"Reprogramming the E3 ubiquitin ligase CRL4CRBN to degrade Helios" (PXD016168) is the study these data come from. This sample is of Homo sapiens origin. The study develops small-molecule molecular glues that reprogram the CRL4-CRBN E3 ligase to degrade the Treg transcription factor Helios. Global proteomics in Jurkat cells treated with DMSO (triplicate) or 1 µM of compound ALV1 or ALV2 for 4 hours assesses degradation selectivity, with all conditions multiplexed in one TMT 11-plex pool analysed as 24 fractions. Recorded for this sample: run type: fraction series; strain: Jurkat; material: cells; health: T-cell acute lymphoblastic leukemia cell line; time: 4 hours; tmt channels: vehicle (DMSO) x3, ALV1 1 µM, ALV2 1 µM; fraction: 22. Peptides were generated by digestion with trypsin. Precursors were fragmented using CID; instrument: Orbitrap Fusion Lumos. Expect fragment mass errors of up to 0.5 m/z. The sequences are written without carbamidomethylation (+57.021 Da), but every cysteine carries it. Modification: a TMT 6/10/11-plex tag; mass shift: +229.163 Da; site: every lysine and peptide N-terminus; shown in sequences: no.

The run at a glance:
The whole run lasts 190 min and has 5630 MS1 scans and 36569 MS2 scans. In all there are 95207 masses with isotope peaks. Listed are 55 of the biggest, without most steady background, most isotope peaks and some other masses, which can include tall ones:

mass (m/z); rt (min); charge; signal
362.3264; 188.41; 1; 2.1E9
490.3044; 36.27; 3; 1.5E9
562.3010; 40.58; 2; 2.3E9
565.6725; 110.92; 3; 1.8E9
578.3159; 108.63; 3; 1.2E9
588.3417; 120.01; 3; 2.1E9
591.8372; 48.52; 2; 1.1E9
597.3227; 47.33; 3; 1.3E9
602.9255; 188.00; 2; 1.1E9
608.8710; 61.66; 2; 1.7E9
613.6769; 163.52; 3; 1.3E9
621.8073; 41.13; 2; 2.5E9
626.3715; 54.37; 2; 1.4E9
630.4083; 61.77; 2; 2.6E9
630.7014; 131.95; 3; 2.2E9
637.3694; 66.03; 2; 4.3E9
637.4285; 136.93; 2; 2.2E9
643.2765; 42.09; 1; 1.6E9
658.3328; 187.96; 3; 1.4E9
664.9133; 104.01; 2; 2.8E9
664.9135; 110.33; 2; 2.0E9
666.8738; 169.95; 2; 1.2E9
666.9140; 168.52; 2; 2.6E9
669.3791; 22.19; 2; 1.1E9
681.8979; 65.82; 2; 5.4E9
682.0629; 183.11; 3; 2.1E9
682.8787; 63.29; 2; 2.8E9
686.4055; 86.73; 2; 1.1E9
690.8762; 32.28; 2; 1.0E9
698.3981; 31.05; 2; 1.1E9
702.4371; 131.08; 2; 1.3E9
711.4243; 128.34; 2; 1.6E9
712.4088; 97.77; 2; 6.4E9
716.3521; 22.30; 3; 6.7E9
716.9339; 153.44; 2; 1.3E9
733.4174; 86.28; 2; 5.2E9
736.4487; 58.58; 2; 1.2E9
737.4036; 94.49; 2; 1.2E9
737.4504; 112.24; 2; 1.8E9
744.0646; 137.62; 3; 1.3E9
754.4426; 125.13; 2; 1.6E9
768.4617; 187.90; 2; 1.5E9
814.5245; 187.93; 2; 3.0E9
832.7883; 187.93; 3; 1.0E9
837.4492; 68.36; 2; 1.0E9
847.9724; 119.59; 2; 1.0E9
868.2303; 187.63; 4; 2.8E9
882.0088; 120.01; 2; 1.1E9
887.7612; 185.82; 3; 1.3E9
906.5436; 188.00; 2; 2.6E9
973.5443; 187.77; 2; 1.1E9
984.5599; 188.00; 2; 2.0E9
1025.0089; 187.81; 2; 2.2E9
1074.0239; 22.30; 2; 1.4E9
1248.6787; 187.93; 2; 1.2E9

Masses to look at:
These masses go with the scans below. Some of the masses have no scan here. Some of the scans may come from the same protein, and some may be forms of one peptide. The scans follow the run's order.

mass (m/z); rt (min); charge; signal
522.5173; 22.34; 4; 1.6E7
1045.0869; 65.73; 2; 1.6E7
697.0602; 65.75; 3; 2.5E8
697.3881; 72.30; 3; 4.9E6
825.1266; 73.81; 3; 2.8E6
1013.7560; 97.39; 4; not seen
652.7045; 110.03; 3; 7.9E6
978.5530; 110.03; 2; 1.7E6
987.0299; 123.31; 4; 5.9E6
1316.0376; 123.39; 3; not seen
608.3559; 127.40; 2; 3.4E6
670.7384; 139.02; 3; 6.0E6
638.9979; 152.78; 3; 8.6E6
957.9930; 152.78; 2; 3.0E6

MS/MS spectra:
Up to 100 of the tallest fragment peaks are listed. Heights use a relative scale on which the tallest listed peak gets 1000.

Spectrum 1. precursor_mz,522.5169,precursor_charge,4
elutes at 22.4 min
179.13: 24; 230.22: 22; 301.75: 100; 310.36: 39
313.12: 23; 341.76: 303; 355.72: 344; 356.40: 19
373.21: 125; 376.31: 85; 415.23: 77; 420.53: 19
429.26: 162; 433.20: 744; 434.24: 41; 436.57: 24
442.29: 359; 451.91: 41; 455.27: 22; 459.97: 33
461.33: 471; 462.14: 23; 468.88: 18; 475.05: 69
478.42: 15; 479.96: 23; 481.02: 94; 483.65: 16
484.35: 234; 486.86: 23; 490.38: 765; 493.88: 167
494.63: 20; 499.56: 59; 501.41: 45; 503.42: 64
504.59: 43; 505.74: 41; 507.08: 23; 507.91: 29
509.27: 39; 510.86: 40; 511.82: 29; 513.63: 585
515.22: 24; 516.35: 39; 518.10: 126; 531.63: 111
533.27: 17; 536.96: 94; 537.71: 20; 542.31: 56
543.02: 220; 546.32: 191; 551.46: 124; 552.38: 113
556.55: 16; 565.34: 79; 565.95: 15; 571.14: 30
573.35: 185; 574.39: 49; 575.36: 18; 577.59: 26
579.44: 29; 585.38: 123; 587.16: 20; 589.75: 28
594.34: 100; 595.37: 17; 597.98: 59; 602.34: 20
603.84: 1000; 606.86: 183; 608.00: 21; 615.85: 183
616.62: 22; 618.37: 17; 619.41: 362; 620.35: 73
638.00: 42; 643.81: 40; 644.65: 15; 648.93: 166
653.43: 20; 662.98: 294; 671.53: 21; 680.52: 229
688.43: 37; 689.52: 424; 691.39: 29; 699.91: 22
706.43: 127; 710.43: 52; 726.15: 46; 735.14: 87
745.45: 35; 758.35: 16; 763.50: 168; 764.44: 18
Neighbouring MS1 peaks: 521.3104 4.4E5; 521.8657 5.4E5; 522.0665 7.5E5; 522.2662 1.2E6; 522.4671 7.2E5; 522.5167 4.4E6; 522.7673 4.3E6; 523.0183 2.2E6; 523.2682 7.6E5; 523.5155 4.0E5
Shortlist:
#1 GQTGHFEGSGHGSWGK	high
Source protein: E3 ubiquitin-protein ligase RNF10 (RNF10, Q8N5U6)
Fragment assignments: {"490.38": "b13+++", "433.20": "y2", "461.33": "b12+++", "689.52": "y11++", "619.41": "y3", "442.29": "b11+++", "355.72": "b5++", "662.98": "b11++", "680.52": "y11-H2O++", "573.35": "b4", "606.86": "y10-H2O++", "615.85": "y10++", "763.50": "y5", "493.88": "b7++", "429.26": "b6++", "706.43": "y4", "518.10": "parent-H2O++++", "551.46": "y9++", "585.38": "b10-H2O++", "594.34": "b10++", "735.14": "b13++", "376.31": "y1", "415.23": "b2", "620.35": "y3 13C", "710.43": "b5", "574.39": "b4 13C", "434.24": "y2 13C", "516.35": "b3", "688.43": "y4-H2O", "745.45": "y5-H2O", "691.39": "b12++", "764.44": "y5 13C"}

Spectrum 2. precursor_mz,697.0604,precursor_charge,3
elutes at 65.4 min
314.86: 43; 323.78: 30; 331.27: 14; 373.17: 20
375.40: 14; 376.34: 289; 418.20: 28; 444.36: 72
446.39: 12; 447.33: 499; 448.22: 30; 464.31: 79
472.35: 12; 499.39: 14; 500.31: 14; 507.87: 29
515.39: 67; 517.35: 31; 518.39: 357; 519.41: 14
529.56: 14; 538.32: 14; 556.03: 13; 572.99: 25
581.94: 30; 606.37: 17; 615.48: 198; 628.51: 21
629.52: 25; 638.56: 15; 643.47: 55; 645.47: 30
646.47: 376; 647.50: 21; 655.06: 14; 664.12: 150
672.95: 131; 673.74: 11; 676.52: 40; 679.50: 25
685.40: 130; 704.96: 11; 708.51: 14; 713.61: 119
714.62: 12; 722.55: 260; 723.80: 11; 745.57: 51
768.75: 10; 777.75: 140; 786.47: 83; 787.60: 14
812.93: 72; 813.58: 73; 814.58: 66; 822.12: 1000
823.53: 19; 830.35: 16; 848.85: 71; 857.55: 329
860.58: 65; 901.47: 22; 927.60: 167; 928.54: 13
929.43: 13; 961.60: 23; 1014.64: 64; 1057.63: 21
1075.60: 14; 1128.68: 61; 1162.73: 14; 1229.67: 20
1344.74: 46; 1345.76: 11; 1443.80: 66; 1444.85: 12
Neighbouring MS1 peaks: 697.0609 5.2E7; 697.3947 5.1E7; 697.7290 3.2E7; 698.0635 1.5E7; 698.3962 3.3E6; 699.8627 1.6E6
Shortlist:
#1 TIAQGNLSNTDVQAAK	high
Source protein: Cytochrome b-c1 complex subunit 2, mitochondrial (UQCRC2, P22695)
Fragment assignments: {"822.12": "b14++", "447.33": "y2", "646.47": "y4", "518.39": "y3", "857.55": "b15++", "376.34": "y1", "722.55": "b12++", "615.48": "b10++ or a4", "927.60": "b7", "664.12": "b11-H2O++", "777.75": "b13-H2O++", "672.95": "b11++", "713.61": "b12-H2O++", "786.47": "b13++ or a6", "444.36": "b2", "515.39": "b3", "1443.80": "b12", "860.58": "y6", "1014.64": "b8", "1128.68": "b9", "643.47": "b4", "745.57": "y5", "1344.74": "b11", "323.78": "y4++", "581.94": "y9++", "448.22": "y2 13C", "507.87": "b8++", "572.99": "y9-H2O++", "961.60": "y7", "647.50": "y4 13C", "628.51": "y4-H2O", "1057.63": "y8-H2O", "1229.67": "b10", "519.41": "y3 13C", "1075.60": "y8", "1162.73": "y9", "928.54": "b7 13C", "1444.85": "b12 13C", "1345.76": "b11 13C"}

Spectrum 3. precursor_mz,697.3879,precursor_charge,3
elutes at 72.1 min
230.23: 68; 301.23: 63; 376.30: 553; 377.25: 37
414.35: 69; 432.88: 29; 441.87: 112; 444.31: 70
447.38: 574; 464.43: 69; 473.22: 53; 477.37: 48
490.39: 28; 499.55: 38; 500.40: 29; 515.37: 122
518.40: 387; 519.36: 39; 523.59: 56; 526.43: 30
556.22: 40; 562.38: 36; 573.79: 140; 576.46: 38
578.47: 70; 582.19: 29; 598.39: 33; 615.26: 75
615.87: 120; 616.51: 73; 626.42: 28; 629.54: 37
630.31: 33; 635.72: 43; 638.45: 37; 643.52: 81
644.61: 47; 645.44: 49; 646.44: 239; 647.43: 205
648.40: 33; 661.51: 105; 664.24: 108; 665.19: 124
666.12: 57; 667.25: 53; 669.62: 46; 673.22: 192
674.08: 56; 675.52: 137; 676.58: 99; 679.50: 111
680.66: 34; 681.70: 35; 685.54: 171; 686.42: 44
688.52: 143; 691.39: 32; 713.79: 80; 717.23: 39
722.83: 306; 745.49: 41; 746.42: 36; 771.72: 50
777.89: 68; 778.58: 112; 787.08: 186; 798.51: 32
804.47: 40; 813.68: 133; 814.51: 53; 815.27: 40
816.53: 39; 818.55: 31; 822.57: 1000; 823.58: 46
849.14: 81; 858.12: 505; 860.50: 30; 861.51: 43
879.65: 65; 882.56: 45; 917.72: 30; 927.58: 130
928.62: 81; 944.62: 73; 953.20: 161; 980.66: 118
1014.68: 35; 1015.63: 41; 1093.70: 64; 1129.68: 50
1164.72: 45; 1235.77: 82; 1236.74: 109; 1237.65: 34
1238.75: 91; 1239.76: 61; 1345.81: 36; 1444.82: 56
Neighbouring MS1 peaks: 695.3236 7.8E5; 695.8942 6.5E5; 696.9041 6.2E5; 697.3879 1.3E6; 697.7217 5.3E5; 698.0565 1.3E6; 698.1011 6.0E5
Compared with scan 2, this peptide measures about 0.98 Da heavier. Shared peaks include that scan's b12++, b14++, y1, y2, y3, y4, y5 and y6.
Shortlist:
#1 TIAQGNLSN(+0.98)TDVQAAK	low
#2 TIAQGN(+0.98)LSNTDVQAAK	very low
#3 TIAQ(+0.98)GNLSNTDVQAAK	very low
Positional isomers that this scan does not fully resolve.
Source protein: Cytochrome b-c1 complex subunit 2, mitochondrial (UQCRC2, P22695)
Fragment assignments for the first candidate: {"822.57": "b14++", "447.38": "y2", "376.30": "y1", "858.12": "b15++", "518.40": "y3", "722.83": "b12++", "646.44": "y4", "673.22": "b11++", "787.08": "b13++", "573.79": "y9-NH3++ or y9-H2O++", "813.68": "b14-H2O++", "927.58": "b7", "515.37": "b3", "615.87": "b10++", "643.52": "b4", "928.62": "b7 13C", "849.14": "b15-H2O++", "444.31": "b2", "1444.82": "b12", "1129.68": "b9", "745.49": "y5", "519.36": "y3 13C", "377.25": "y1 13C", "1345.81": "b11", "1014.68": "b8", "860.50": "y6", "626.42": "b4-NH3"}

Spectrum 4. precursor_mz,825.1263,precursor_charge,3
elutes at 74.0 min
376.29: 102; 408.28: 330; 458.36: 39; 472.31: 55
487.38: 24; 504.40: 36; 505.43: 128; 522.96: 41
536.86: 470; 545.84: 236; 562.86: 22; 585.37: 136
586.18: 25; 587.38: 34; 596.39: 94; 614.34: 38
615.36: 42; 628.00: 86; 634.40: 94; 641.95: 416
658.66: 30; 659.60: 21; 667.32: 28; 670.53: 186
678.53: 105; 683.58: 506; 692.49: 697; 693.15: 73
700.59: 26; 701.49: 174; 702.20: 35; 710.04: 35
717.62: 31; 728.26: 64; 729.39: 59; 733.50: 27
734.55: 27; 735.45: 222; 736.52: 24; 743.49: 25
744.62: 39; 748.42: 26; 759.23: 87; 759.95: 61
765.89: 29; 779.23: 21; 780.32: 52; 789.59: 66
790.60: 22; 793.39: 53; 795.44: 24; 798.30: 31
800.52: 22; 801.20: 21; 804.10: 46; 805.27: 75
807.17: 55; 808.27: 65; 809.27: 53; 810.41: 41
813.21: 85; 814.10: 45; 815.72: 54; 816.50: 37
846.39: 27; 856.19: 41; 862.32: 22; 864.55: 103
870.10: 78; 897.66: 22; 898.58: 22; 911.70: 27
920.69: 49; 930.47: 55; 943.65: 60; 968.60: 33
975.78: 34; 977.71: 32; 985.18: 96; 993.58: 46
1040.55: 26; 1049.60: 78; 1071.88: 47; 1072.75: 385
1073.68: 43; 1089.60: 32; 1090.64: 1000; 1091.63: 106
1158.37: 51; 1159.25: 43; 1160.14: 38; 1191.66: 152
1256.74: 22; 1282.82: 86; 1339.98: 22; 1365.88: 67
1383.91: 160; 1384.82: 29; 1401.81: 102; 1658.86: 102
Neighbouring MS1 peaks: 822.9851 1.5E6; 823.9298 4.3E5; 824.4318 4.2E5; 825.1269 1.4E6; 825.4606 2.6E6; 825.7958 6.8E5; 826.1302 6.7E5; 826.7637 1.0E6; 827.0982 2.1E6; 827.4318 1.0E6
Shortlist:
#1 KIDGAEPLTPEETEEK	high
Source protein: SWI/SNF-related matrix-associated actin-dependent regulator of chromatin subfamily A member 1 (SMARCA1, P28370)
Fragment assignments: {"1090.64": "y7", "692.49": "b9++", "683.58": "b2-NH3 or b9-H2O++", "536.86": "b6++", "641.95": "b8++", "1072.75": "b6", "408.28": "b3++", "545.84": "y7++", "735.45": "y4", "701.49": "y10++", "1383.91": "b9", "1191.66": "y8", "585.37": "b7++", "505.43": "y2", "1091.63": "y7 13C", "864.55": "y5", "1401.81": "y10", "1658.86": "y13", "376.29": "y1", "985.18": "b14++", "634.40": "y3", "596.39": "y8++", "1282.82": "b8", "870.10": "b12++", "1049.60": "b15++", "1365.88": "b9-H2O", "943.65": "b5", "815.72": "b3", "920.69": "b13++", "993.58": "y6", "700.59": "b2", "736.52": "y4 13C", "487.38": "y2-H2O"}

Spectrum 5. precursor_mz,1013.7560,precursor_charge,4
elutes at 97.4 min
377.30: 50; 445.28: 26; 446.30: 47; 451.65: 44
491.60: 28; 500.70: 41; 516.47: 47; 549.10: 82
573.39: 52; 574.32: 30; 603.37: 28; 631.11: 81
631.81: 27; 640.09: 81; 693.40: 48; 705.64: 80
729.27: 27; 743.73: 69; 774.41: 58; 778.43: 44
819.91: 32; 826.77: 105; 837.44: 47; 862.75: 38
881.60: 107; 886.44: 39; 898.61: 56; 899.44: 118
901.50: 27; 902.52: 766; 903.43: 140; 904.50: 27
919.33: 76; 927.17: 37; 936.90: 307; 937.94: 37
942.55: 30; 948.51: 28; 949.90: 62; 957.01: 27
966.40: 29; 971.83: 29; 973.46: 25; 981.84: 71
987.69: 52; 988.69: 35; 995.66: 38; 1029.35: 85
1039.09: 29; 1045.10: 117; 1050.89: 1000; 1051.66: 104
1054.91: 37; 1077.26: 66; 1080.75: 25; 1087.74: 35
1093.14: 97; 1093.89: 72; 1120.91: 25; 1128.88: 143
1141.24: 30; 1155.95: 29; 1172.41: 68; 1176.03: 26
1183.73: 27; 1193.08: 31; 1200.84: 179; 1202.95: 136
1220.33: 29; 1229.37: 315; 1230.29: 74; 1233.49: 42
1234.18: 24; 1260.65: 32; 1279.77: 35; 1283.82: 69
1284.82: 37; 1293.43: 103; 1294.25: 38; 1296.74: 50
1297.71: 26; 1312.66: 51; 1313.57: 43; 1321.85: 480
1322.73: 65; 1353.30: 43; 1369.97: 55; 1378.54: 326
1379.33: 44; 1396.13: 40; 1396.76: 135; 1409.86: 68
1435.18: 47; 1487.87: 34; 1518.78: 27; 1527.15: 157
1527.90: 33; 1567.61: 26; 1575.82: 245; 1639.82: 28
Shortlist:
#1 SQASGNQPPSILGQGGSAQN(+0.98)M(+15.99)GPRPGAPSQGLFGQPSSR	very low
#2 SQASGNQPPSILGQGGSAQNM(+15.99)GPRPGAPSQGLFGQPSSR via the M+1 peak	very low
#3 SQASGNQPPSILGQGGSAQ(+0.98)NM(+15.99)GPRPGAPSQGLFGQPSSR	very low
#4 SQASGNQPPSILGQ(+0.98)GGSAQNM(+15.99)GPRPGAPSQGLFGQPSSR	very low
Source protein: Nuclear receptor coactivator 5 (NCOA5, Q9HCD5)
Fragment assignments for the first candidate: {"1050.89": "y32+++", "902.52": "b7", "1321.85": "y27++", "1378.54": "y28++", "1229.37": "y25++", "1575.82": "y32++", "1200.84": "y24++", "1527.15": "y31++", "1128.88": "y22++ or b21++", "903.43": "b7 13C", "1396.76": "b27++", "1045.10": "y32-H2O+++", "826.77": "b15++", "1293.43": "y26++", "1029.35": "y20++", "549.10": "b9++", "631.11": "y12++ or y6", "1409.86": "b12", "774.41": "b6", "1296.74": "b11", "1435.18": "y29++", "778.43": "y7", "1260.65": "y12", "948.51": "y9", "603.37": "b4", "1639.82": "y33++", "1183.73": "b10", "445.28": "b2", "1297.71": "b11 13C"}

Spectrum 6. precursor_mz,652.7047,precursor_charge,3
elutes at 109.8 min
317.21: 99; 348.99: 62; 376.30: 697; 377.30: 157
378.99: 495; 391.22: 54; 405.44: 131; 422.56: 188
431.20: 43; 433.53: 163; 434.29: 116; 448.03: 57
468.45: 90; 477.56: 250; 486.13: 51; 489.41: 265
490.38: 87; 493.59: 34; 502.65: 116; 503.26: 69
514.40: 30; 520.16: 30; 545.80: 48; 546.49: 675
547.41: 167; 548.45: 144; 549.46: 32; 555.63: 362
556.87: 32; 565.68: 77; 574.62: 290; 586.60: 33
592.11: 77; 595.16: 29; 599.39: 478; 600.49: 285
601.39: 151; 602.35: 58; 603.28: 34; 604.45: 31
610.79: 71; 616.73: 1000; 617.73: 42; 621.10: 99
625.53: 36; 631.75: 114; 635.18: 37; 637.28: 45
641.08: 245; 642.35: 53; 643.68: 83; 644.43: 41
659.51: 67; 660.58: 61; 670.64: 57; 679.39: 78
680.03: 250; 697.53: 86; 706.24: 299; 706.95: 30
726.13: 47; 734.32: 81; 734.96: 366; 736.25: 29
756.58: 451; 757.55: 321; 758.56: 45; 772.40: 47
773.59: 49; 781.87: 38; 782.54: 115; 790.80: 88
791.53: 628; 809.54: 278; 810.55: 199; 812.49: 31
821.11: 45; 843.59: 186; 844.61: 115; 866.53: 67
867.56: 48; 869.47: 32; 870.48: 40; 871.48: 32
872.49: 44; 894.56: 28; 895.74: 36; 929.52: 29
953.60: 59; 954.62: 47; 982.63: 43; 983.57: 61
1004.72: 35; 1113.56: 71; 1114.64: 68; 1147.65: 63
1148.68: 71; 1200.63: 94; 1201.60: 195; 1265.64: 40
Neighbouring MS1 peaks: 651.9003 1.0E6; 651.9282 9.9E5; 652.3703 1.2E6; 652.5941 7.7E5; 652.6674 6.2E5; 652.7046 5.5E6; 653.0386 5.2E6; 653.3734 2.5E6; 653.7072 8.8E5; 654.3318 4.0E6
Shortlist:
#1 SPGQPIGSCSPLGLK	high
Source protein: tRNA (guanosine(18)-2'-O)-methyltransferase TARBP1 (TARBP1, Q13395)
Fragment assignments: {"376.30": "y1", "546.49": "y3", "378.99": "y5++", "599.39": "b4", "756.58": "y5", "706.24": "b12++", "574.62": "y9++", "809.54": "b6", "489.41": "y2", "477.56": "b8++", "422.56": "y6++", "843.59": "y6", "547.41": "y3 13C", "377.30": "y1 13C", "405.44": "b6++", "502.65": "y7++", "844.61": "y6 13C", "317.21": "b1", "1200.63": "b10", "468.45": "b8-H2O++", "490.38": "y2 13C", "734.32": "b13++ or y12-H2O++", "1113.56": "b9", "866.53": "b7", "659.51": "y4", "1147.65": "y9", "953.60": "b8", "867.56": "b7 13C"}

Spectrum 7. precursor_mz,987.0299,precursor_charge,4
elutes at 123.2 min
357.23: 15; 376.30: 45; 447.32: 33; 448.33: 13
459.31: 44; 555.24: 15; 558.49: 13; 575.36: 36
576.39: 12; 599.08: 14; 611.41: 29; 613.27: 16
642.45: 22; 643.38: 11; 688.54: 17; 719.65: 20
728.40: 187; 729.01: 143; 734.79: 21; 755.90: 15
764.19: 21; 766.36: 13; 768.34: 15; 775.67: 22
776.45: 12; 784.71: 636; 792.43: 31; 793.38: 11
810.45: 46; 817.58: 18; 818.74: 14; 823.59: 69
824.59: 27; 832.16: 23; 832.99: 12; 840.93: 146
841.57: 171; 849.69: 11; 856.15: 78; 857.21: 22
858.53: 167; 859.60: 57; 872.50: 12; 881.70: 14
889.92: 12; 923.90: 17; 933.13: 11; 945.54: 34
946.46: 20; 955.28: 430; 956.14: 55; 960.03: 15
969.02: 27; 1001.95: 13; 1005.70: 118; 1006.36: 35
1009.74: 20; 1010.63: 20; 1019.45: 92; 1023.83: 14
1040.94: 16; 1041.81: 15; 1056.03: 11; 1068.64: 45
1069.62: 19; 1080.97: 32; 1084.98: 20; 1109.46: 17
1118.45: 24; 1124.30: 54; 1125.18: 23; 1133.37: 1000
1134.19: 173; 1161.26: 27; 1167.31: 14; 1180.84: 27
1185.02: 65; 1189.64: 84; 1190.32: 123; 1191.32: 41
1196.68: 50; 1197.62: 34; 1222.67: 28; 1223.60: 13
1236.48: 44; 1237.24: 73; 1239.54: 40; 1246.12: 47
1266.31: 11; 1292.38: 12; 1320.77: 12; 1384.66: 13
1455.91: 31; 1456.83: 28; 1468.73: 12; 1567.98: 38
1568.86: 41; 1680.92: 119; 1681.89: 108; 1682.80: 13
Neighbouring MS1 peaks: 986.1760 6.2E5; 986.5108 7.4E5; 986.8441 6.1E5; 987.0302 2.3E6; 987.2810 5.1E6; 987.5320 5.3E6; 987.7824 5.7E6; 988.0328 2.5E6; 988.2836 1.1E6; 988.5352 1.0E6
Shortlist:
#1 TQPSSQPLQSGQVLPSATPTPSAPPTSQQELQAK	high
Source protein: Nuclear receptor coactivator 5 (NCOA5, Q9HCD5)
Fragment assignments: {"1133.37": "y20++", "784.71": "b13++", "955.28": "y16++ or b7", "728.40": "y11++", "858.53": "b6", "840.93": "b14++", "1680.92": "b14", "1005.70": "y17++", "1681.89": "b14 13C", "1019.45": "b18++", "1189.64": "y21++", "856.15": "y14++", "859.60": "b6 13C", "1196.68": "b9", "376.30": "y1", "1068.64": "b8", "459.31": "b2", "1568.86": "b13 13C", "1239.54": "y22++", "1567.98": "b13", "575.36": "y3", "945.54": "y6", "1197.62": "b9 13C", "447.32": "y2", "1455.91": "y11", "1456.83": "y11 13C", "946.46": "y6 13C", "1069.62": "b8 13C", "448.33": "y2 13C", "576.39": "y3 13C"}

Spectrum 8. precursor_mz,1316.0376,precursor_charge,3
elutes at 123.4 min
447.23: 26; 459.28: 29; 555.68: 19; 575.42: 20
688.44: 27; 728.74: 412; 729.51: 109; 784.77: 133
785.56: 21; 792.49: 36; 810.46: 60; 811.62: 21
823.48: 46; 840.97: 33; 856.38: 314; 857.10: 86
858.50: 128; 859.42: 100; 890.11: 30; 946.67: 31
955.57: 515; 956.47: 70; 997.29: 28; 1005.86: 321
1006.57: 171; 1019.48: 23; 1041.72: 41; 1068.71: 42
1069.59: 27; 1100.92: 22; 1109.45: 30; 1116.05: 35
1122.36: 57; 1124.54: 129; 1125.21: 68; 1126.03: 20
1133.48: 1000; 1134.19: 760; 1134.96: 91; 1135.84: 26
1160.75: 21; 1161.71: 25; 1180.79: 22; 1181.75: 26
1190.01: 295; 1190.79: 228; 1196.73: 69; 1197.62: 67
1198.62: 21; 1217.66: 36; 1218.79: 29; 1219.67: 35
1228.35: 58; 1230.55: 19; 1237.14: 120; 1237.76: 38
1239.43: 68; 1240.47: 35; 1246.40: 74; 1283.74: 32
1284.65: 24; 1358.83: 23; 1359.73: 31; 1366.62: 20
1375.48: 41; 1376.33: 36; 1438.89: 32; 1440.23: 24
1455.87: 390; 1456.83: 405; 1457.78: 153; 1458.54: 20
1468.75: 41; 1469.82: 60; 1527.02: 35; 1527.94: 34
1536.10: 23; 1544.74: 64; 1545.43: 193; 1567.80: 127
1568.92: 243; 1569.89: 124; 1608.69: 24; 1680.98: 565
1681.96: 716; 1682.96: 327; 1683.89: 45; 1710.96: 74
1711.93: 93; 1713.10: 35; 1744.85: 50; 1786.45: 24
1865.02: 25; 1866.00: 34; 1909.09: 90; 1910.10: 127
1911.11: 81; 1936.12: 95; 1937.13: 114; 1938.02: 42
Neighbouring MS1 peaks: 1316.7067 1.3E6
Relative to scan 7, this peptide measures about 1.00 Da heavier. The peaks in common include scan 7's b9, b13, b14, y3, y14++, y17++, y20++ and y21++.
Shortlist:
#1 TQPSSQPLQSGQVLPSATPTPSAPPTSQQ(+0.98)ELQAK	medium
#2 TQPSSQPLQSGQVLPSATPTPSAPPTSQ(+0.98)QELQAK	very low
#3 TQPSSQPLQSGQVLPSATPTPSAPPTSQQELQAK via the M+1 peak	very low
Source protein: Nuclear receptor coactivator 5 (NCOA5, Q9HCD5)
Fragment assignments for the first candidate: {"1133.48": "y20++", "1681.96": "b14 13C", "1680.98": "b14", "955.57": "b7", "1456.83": "y11", "1005.86": "y17++", "856.38": "y14++", "1190.01": "y21++", "1457.78": "y11 13C", "1124.54": "y20-H2O++", "858.50": "b6", "1567.80": "b13", "1910.10": "y16", "1237.14": "b23-H2O++ or b23-NH3++", "1937.13": "b17 13C", "1936.12": "b17", "1711.93": "y14", "1911.11": "y16 13C", "956.47": "b7 13C", "1196.73": "b9", "1068.71": "b8", "1041.72": "y18++", "1468.75": "b12", "1713.10": "y14 13C", "1866.00": "b16 13C", "1438.89": "y11-H2O", "1283.74": "b10", "946.67": "y6", "1359.73": "y10", "459.28": "b2", "688.44": "y4", "1069.59": "b8 13C", "1865.02": "b16", "1161.71": "y8", "1284.65": "b10 13C", "575.42": "y3"}

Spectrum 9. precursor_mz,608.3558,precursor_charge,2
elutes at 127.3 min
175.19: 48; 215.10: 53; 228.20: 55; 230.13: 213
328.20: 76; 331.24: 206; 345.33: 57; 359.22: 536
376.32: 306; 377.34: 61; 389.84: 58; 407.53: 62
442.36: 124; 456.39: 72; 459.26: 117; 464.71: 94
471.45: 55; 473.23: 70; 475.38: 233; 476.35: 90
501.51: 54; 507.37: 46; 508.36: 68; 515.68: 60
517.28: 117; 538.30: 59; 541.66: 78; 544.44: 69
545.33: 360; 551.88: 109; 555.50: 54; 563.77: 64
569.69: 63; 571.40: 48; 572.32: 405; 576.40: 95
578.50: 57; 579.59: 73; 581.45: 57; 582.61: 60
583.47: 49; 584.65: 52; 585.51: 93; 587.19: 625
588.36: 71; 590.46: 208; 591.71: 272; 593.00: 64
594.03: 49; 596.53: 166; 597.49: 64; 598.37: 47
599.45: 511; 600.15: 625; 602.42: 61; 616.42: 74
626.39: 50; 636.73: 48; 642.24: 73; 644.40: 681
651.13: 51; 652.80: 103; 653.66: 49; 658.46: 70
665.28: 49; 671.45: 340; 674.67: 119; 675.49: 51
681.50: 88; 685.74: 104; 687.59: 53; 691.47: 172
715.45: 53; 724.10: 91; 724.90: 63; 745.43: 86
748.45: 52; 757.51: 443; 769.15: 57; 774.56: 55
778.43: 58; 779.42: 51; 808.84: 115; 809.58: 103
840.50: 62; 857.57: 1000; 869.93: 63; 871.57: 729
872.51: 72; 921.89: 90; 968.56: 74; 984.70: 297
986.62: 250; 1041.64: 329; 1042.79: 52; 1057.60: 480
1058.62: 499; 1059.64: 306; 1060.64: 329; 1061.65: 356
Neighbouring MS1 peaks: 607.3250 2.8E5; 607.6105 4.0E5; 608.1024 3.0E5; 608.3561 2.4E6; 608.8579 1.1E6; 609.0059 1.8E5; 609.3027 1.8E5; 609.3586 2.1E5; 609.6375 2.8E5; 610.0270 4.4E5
Shortlist:
#1 EWVLNIGR	high
Source protein: THAP domain-containing protein 3 (THAP3, Q8WTV1)
Fragment assignments: {"857.57": "y7", "871.57": "b5", "644.40": "b3", "359.22": "b1", "599.45": "parent-H2O++", "757.51": "b4", "572.32": "y5", "545.33": "b2", "671.45": "y6", "1041.64": "b7", "984.70": "b6", "230.13": "y4++", "331.24": "a1", "442.36": "y4-NH3", "517.28": "a2", "459.26": "y4", "328.20": "y3-NH3", "616.42": "a3", "872.51": "b5 13C", "840.50": "y7-NH3", "345.33": "y3", "1042.79": "b7 13C", "626.39": "b3-H2O", "175.19": "y1"}

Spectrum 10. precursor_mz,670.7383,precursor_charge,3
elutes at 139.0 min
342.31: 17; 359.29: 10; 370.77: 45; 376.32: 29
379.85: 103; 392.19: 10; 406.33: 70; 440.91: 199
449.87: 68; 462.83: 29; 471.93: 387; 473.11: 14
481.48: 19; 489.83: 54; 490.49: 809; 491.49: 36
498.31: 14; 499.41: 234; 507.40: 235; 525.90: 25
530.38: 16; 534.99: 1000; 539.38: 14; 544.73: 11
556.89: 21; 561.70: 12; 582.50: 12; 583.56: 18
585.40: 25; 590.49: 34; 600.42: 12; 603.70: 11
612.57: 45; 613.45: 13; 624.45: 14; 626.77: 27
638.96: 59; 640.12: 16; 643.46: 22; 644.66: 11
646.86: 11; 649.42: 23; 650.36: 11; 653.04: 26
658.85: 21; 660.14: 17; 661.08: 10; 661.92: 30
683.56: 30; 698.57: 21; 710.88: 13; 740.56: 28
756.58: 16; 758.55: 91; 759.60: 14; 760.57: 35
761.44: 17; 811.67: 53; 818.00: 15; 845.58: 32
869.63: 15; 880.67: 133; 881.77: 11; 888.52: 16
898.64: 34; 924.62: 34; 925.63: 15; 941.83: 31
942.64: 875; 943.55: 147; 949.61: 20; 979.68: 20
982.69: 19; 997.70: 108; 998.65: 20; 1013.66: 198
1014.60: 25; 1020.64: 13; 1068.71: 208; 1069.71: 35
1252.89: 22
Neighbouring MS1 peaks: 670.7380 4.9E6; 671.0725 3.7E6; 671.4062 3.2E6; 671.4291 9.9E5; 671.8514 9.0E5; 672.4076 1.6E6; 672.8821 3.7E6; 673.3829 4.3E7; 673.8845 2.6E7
Shortlist:
#1 GLLVAGASVAPSPAVDK	high
Source protein: Lysine-specific demethylase 5C (KDM5C, P41229)
Fragment assignments: {"534.99": "b10++", "942.64": "y7", "490.49": "b9-H2O++", "471.93": "y7++", "507.40": "y8++", "499.41": "b9++", "1068.71": "b10", "440.91": "b8-H2O++", "1013.66": "y8", "943.55": "y7 13C", "880.67": "b8-H2O", "997.70": "b9", "379.85": "y5++", "758.55": "y5", "449.87": "b8++", "811.67": "b7", "612.57": "b4", "760.57": "b15++", "1069.71": "b10 13C", "924.62": "y7-H2O", "590.49": "y3", "898.64": "b8", "845.58": "y6", "683.56": "b5", "376.32": "y1", "525.90": "b10-H2O++", "1014.60": "y8 13C", "1252.89": "b12", "643.46": "y4-H2O", "556.89": "y9++", "979.68": "b9-H2O", "998.65": "b9 13C", "925.63": "y7-H2O 13C", "759.60": "y5 13C", "613.45": "b4 13C", "881.77": "b8-H2O 13C"}

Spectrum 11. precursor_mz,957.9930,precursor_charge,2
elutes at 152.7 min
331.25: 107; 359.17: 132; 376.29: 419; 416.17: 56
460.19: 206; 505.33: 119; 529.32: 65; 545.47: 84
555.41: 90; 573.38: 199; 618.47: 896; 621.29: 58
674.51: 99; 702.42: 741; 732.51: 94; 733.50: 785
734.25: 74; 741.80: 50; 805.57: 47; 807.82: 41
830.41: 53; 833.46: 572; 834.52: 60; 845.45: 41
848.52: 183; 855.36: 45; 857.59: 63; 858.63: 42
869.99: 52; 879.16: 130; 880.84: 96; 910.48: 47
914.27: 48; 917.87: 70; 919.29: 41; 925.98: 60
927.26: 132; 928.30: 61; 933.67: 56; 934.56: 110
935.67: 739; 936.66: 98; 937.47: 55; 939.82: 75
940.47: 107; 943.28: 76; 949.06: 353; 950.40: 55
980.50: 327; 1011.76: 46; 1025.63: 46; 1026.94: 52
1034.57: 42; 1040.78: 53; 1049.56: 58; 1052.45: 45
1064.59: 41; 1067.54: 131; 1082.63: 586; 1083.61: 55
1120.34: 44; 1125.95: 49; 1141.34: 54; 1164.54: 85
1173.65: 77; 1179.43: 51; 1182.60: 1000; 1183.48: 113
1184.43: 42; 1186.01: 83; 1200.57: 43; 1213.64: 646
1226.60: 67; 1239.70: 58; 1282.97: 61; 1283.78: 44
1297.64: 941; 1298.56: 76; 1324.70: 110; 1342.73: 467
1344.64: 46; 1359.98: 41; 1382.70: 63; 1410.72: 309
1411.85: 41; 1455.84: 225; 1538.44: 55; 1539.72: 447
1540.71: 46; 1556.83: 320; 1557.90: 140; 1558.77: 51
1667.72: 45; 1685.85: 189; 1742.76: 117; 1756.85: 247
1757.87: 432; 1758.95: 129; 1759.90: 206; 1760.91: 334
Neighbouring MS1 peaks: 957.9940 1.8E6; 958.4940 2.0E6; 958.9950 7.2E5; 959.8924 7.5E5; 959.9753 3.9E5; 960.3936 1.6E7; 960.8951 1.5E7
Shortlist:
#1 ETLEMFSDDIEK	high
Source protein: E3 ubiquitin-protein ligase RNF10 (RNF10, Q8N5U6)
Fragment assignments: {"1182.60": "b8", "1297.64": "b9", "618.47": "y3", "733.50": "y4", "702.42": "b4", "935.67": "y6", "1213.64": "y8", "1082.63": "y7", "833.46": "b5", "1342.73": "y9", "1539.72": "b11", "376.29": "y1", "949.06": "parent-H2O++", "980.50": "b6", "1556.83": "y11", "1410.72": "b10", "1455.84": "y10", "460.19": "b2", "573.38": "b3", "848.52": "y5", "1557.90": "y11 13C", "359.17": "b1", "1067.54": "b7", "505.33": "y2", "1183.48": "b8 13C", "1324.70": "y9-H2O", "331.25": "a1", "674.51": "a4", "936.66": "y6 13C", "555.41": "b3-H2O", "1164.54": "b8-H2O", "545.47": "a3", "1298.56": "b9 13C", "1382.70": "a10", "834.52": "b5 13C", "1049.56": "b7-H2O", "1083.61": "y7 13C", "830.41": "y5-H2O", "805.57": "a5", "1540.71": "b11 13C", "1064.59": "y7-H2O", "1411.85": "b10 13C"}

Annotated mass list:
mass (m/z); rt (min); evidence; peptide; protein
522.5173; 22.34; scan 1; GQTGHFEGSGHGSWGK; RNF10
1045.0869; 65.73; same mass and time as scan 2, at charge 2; TIAQGNLSNTDVQAAK; UQCRC2
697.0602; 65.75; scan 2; TIAQGNLSNTDVQAAK; UQCRC2
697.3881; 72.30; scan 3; TIAQGNLSN(+0.98)TDVQAAK (site uncertain); UQCRC2
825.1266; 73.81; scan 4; KIDGAEPLTPEETEEK; SMARCA1
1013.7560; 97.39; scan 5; SQASGNQPPSILGQGGSAQN(+0.98)M(+15.99)GPRPGAPSQGLFGQPSSR (modification uncertain); NCOA5
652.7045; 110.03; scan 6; SPGQPIGSCSPLGLK; TARBP1
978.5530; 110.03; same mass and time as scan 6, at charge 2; SPGQPIGSCSPLGLK; TARBP1
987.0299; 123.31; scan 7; TQPSSQPLQSGQVLPSATPTPSAPPTSQQELQAK; NCOA5
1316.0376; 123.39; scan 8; TQPSSQPLQSGQVLPSATPTPSAPPTSQQ(+0.98)ELQAK (modification uncertain); NCOA5
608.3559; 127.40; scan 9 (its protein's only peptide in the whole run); EWVLNIGR; THAP3 (rests on one peptide)
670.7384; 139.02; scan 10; GLLVAGASVAPSPAVDK; KDM5C
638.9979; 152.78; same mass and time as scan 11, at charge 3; ETLEMFSDDIEK; RNF10
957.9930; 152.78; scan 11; ETLEMFSDDIEK; RNF10

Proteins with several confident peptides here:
- Scans 1 and 11: 2 peptides of E3 ubiquitin-protein ligase RNF10 (RNF10, Q8N5U6). These scans cover residues 152-167 and 588-599 of its 811 residues.
- Scans 5, 7 and 8: 2 peptides of Nuclear receptor coactivator 5 (NCOA5, Q9HCD5). These scans cover residues 401-434 and 477-515 of its 579 residues.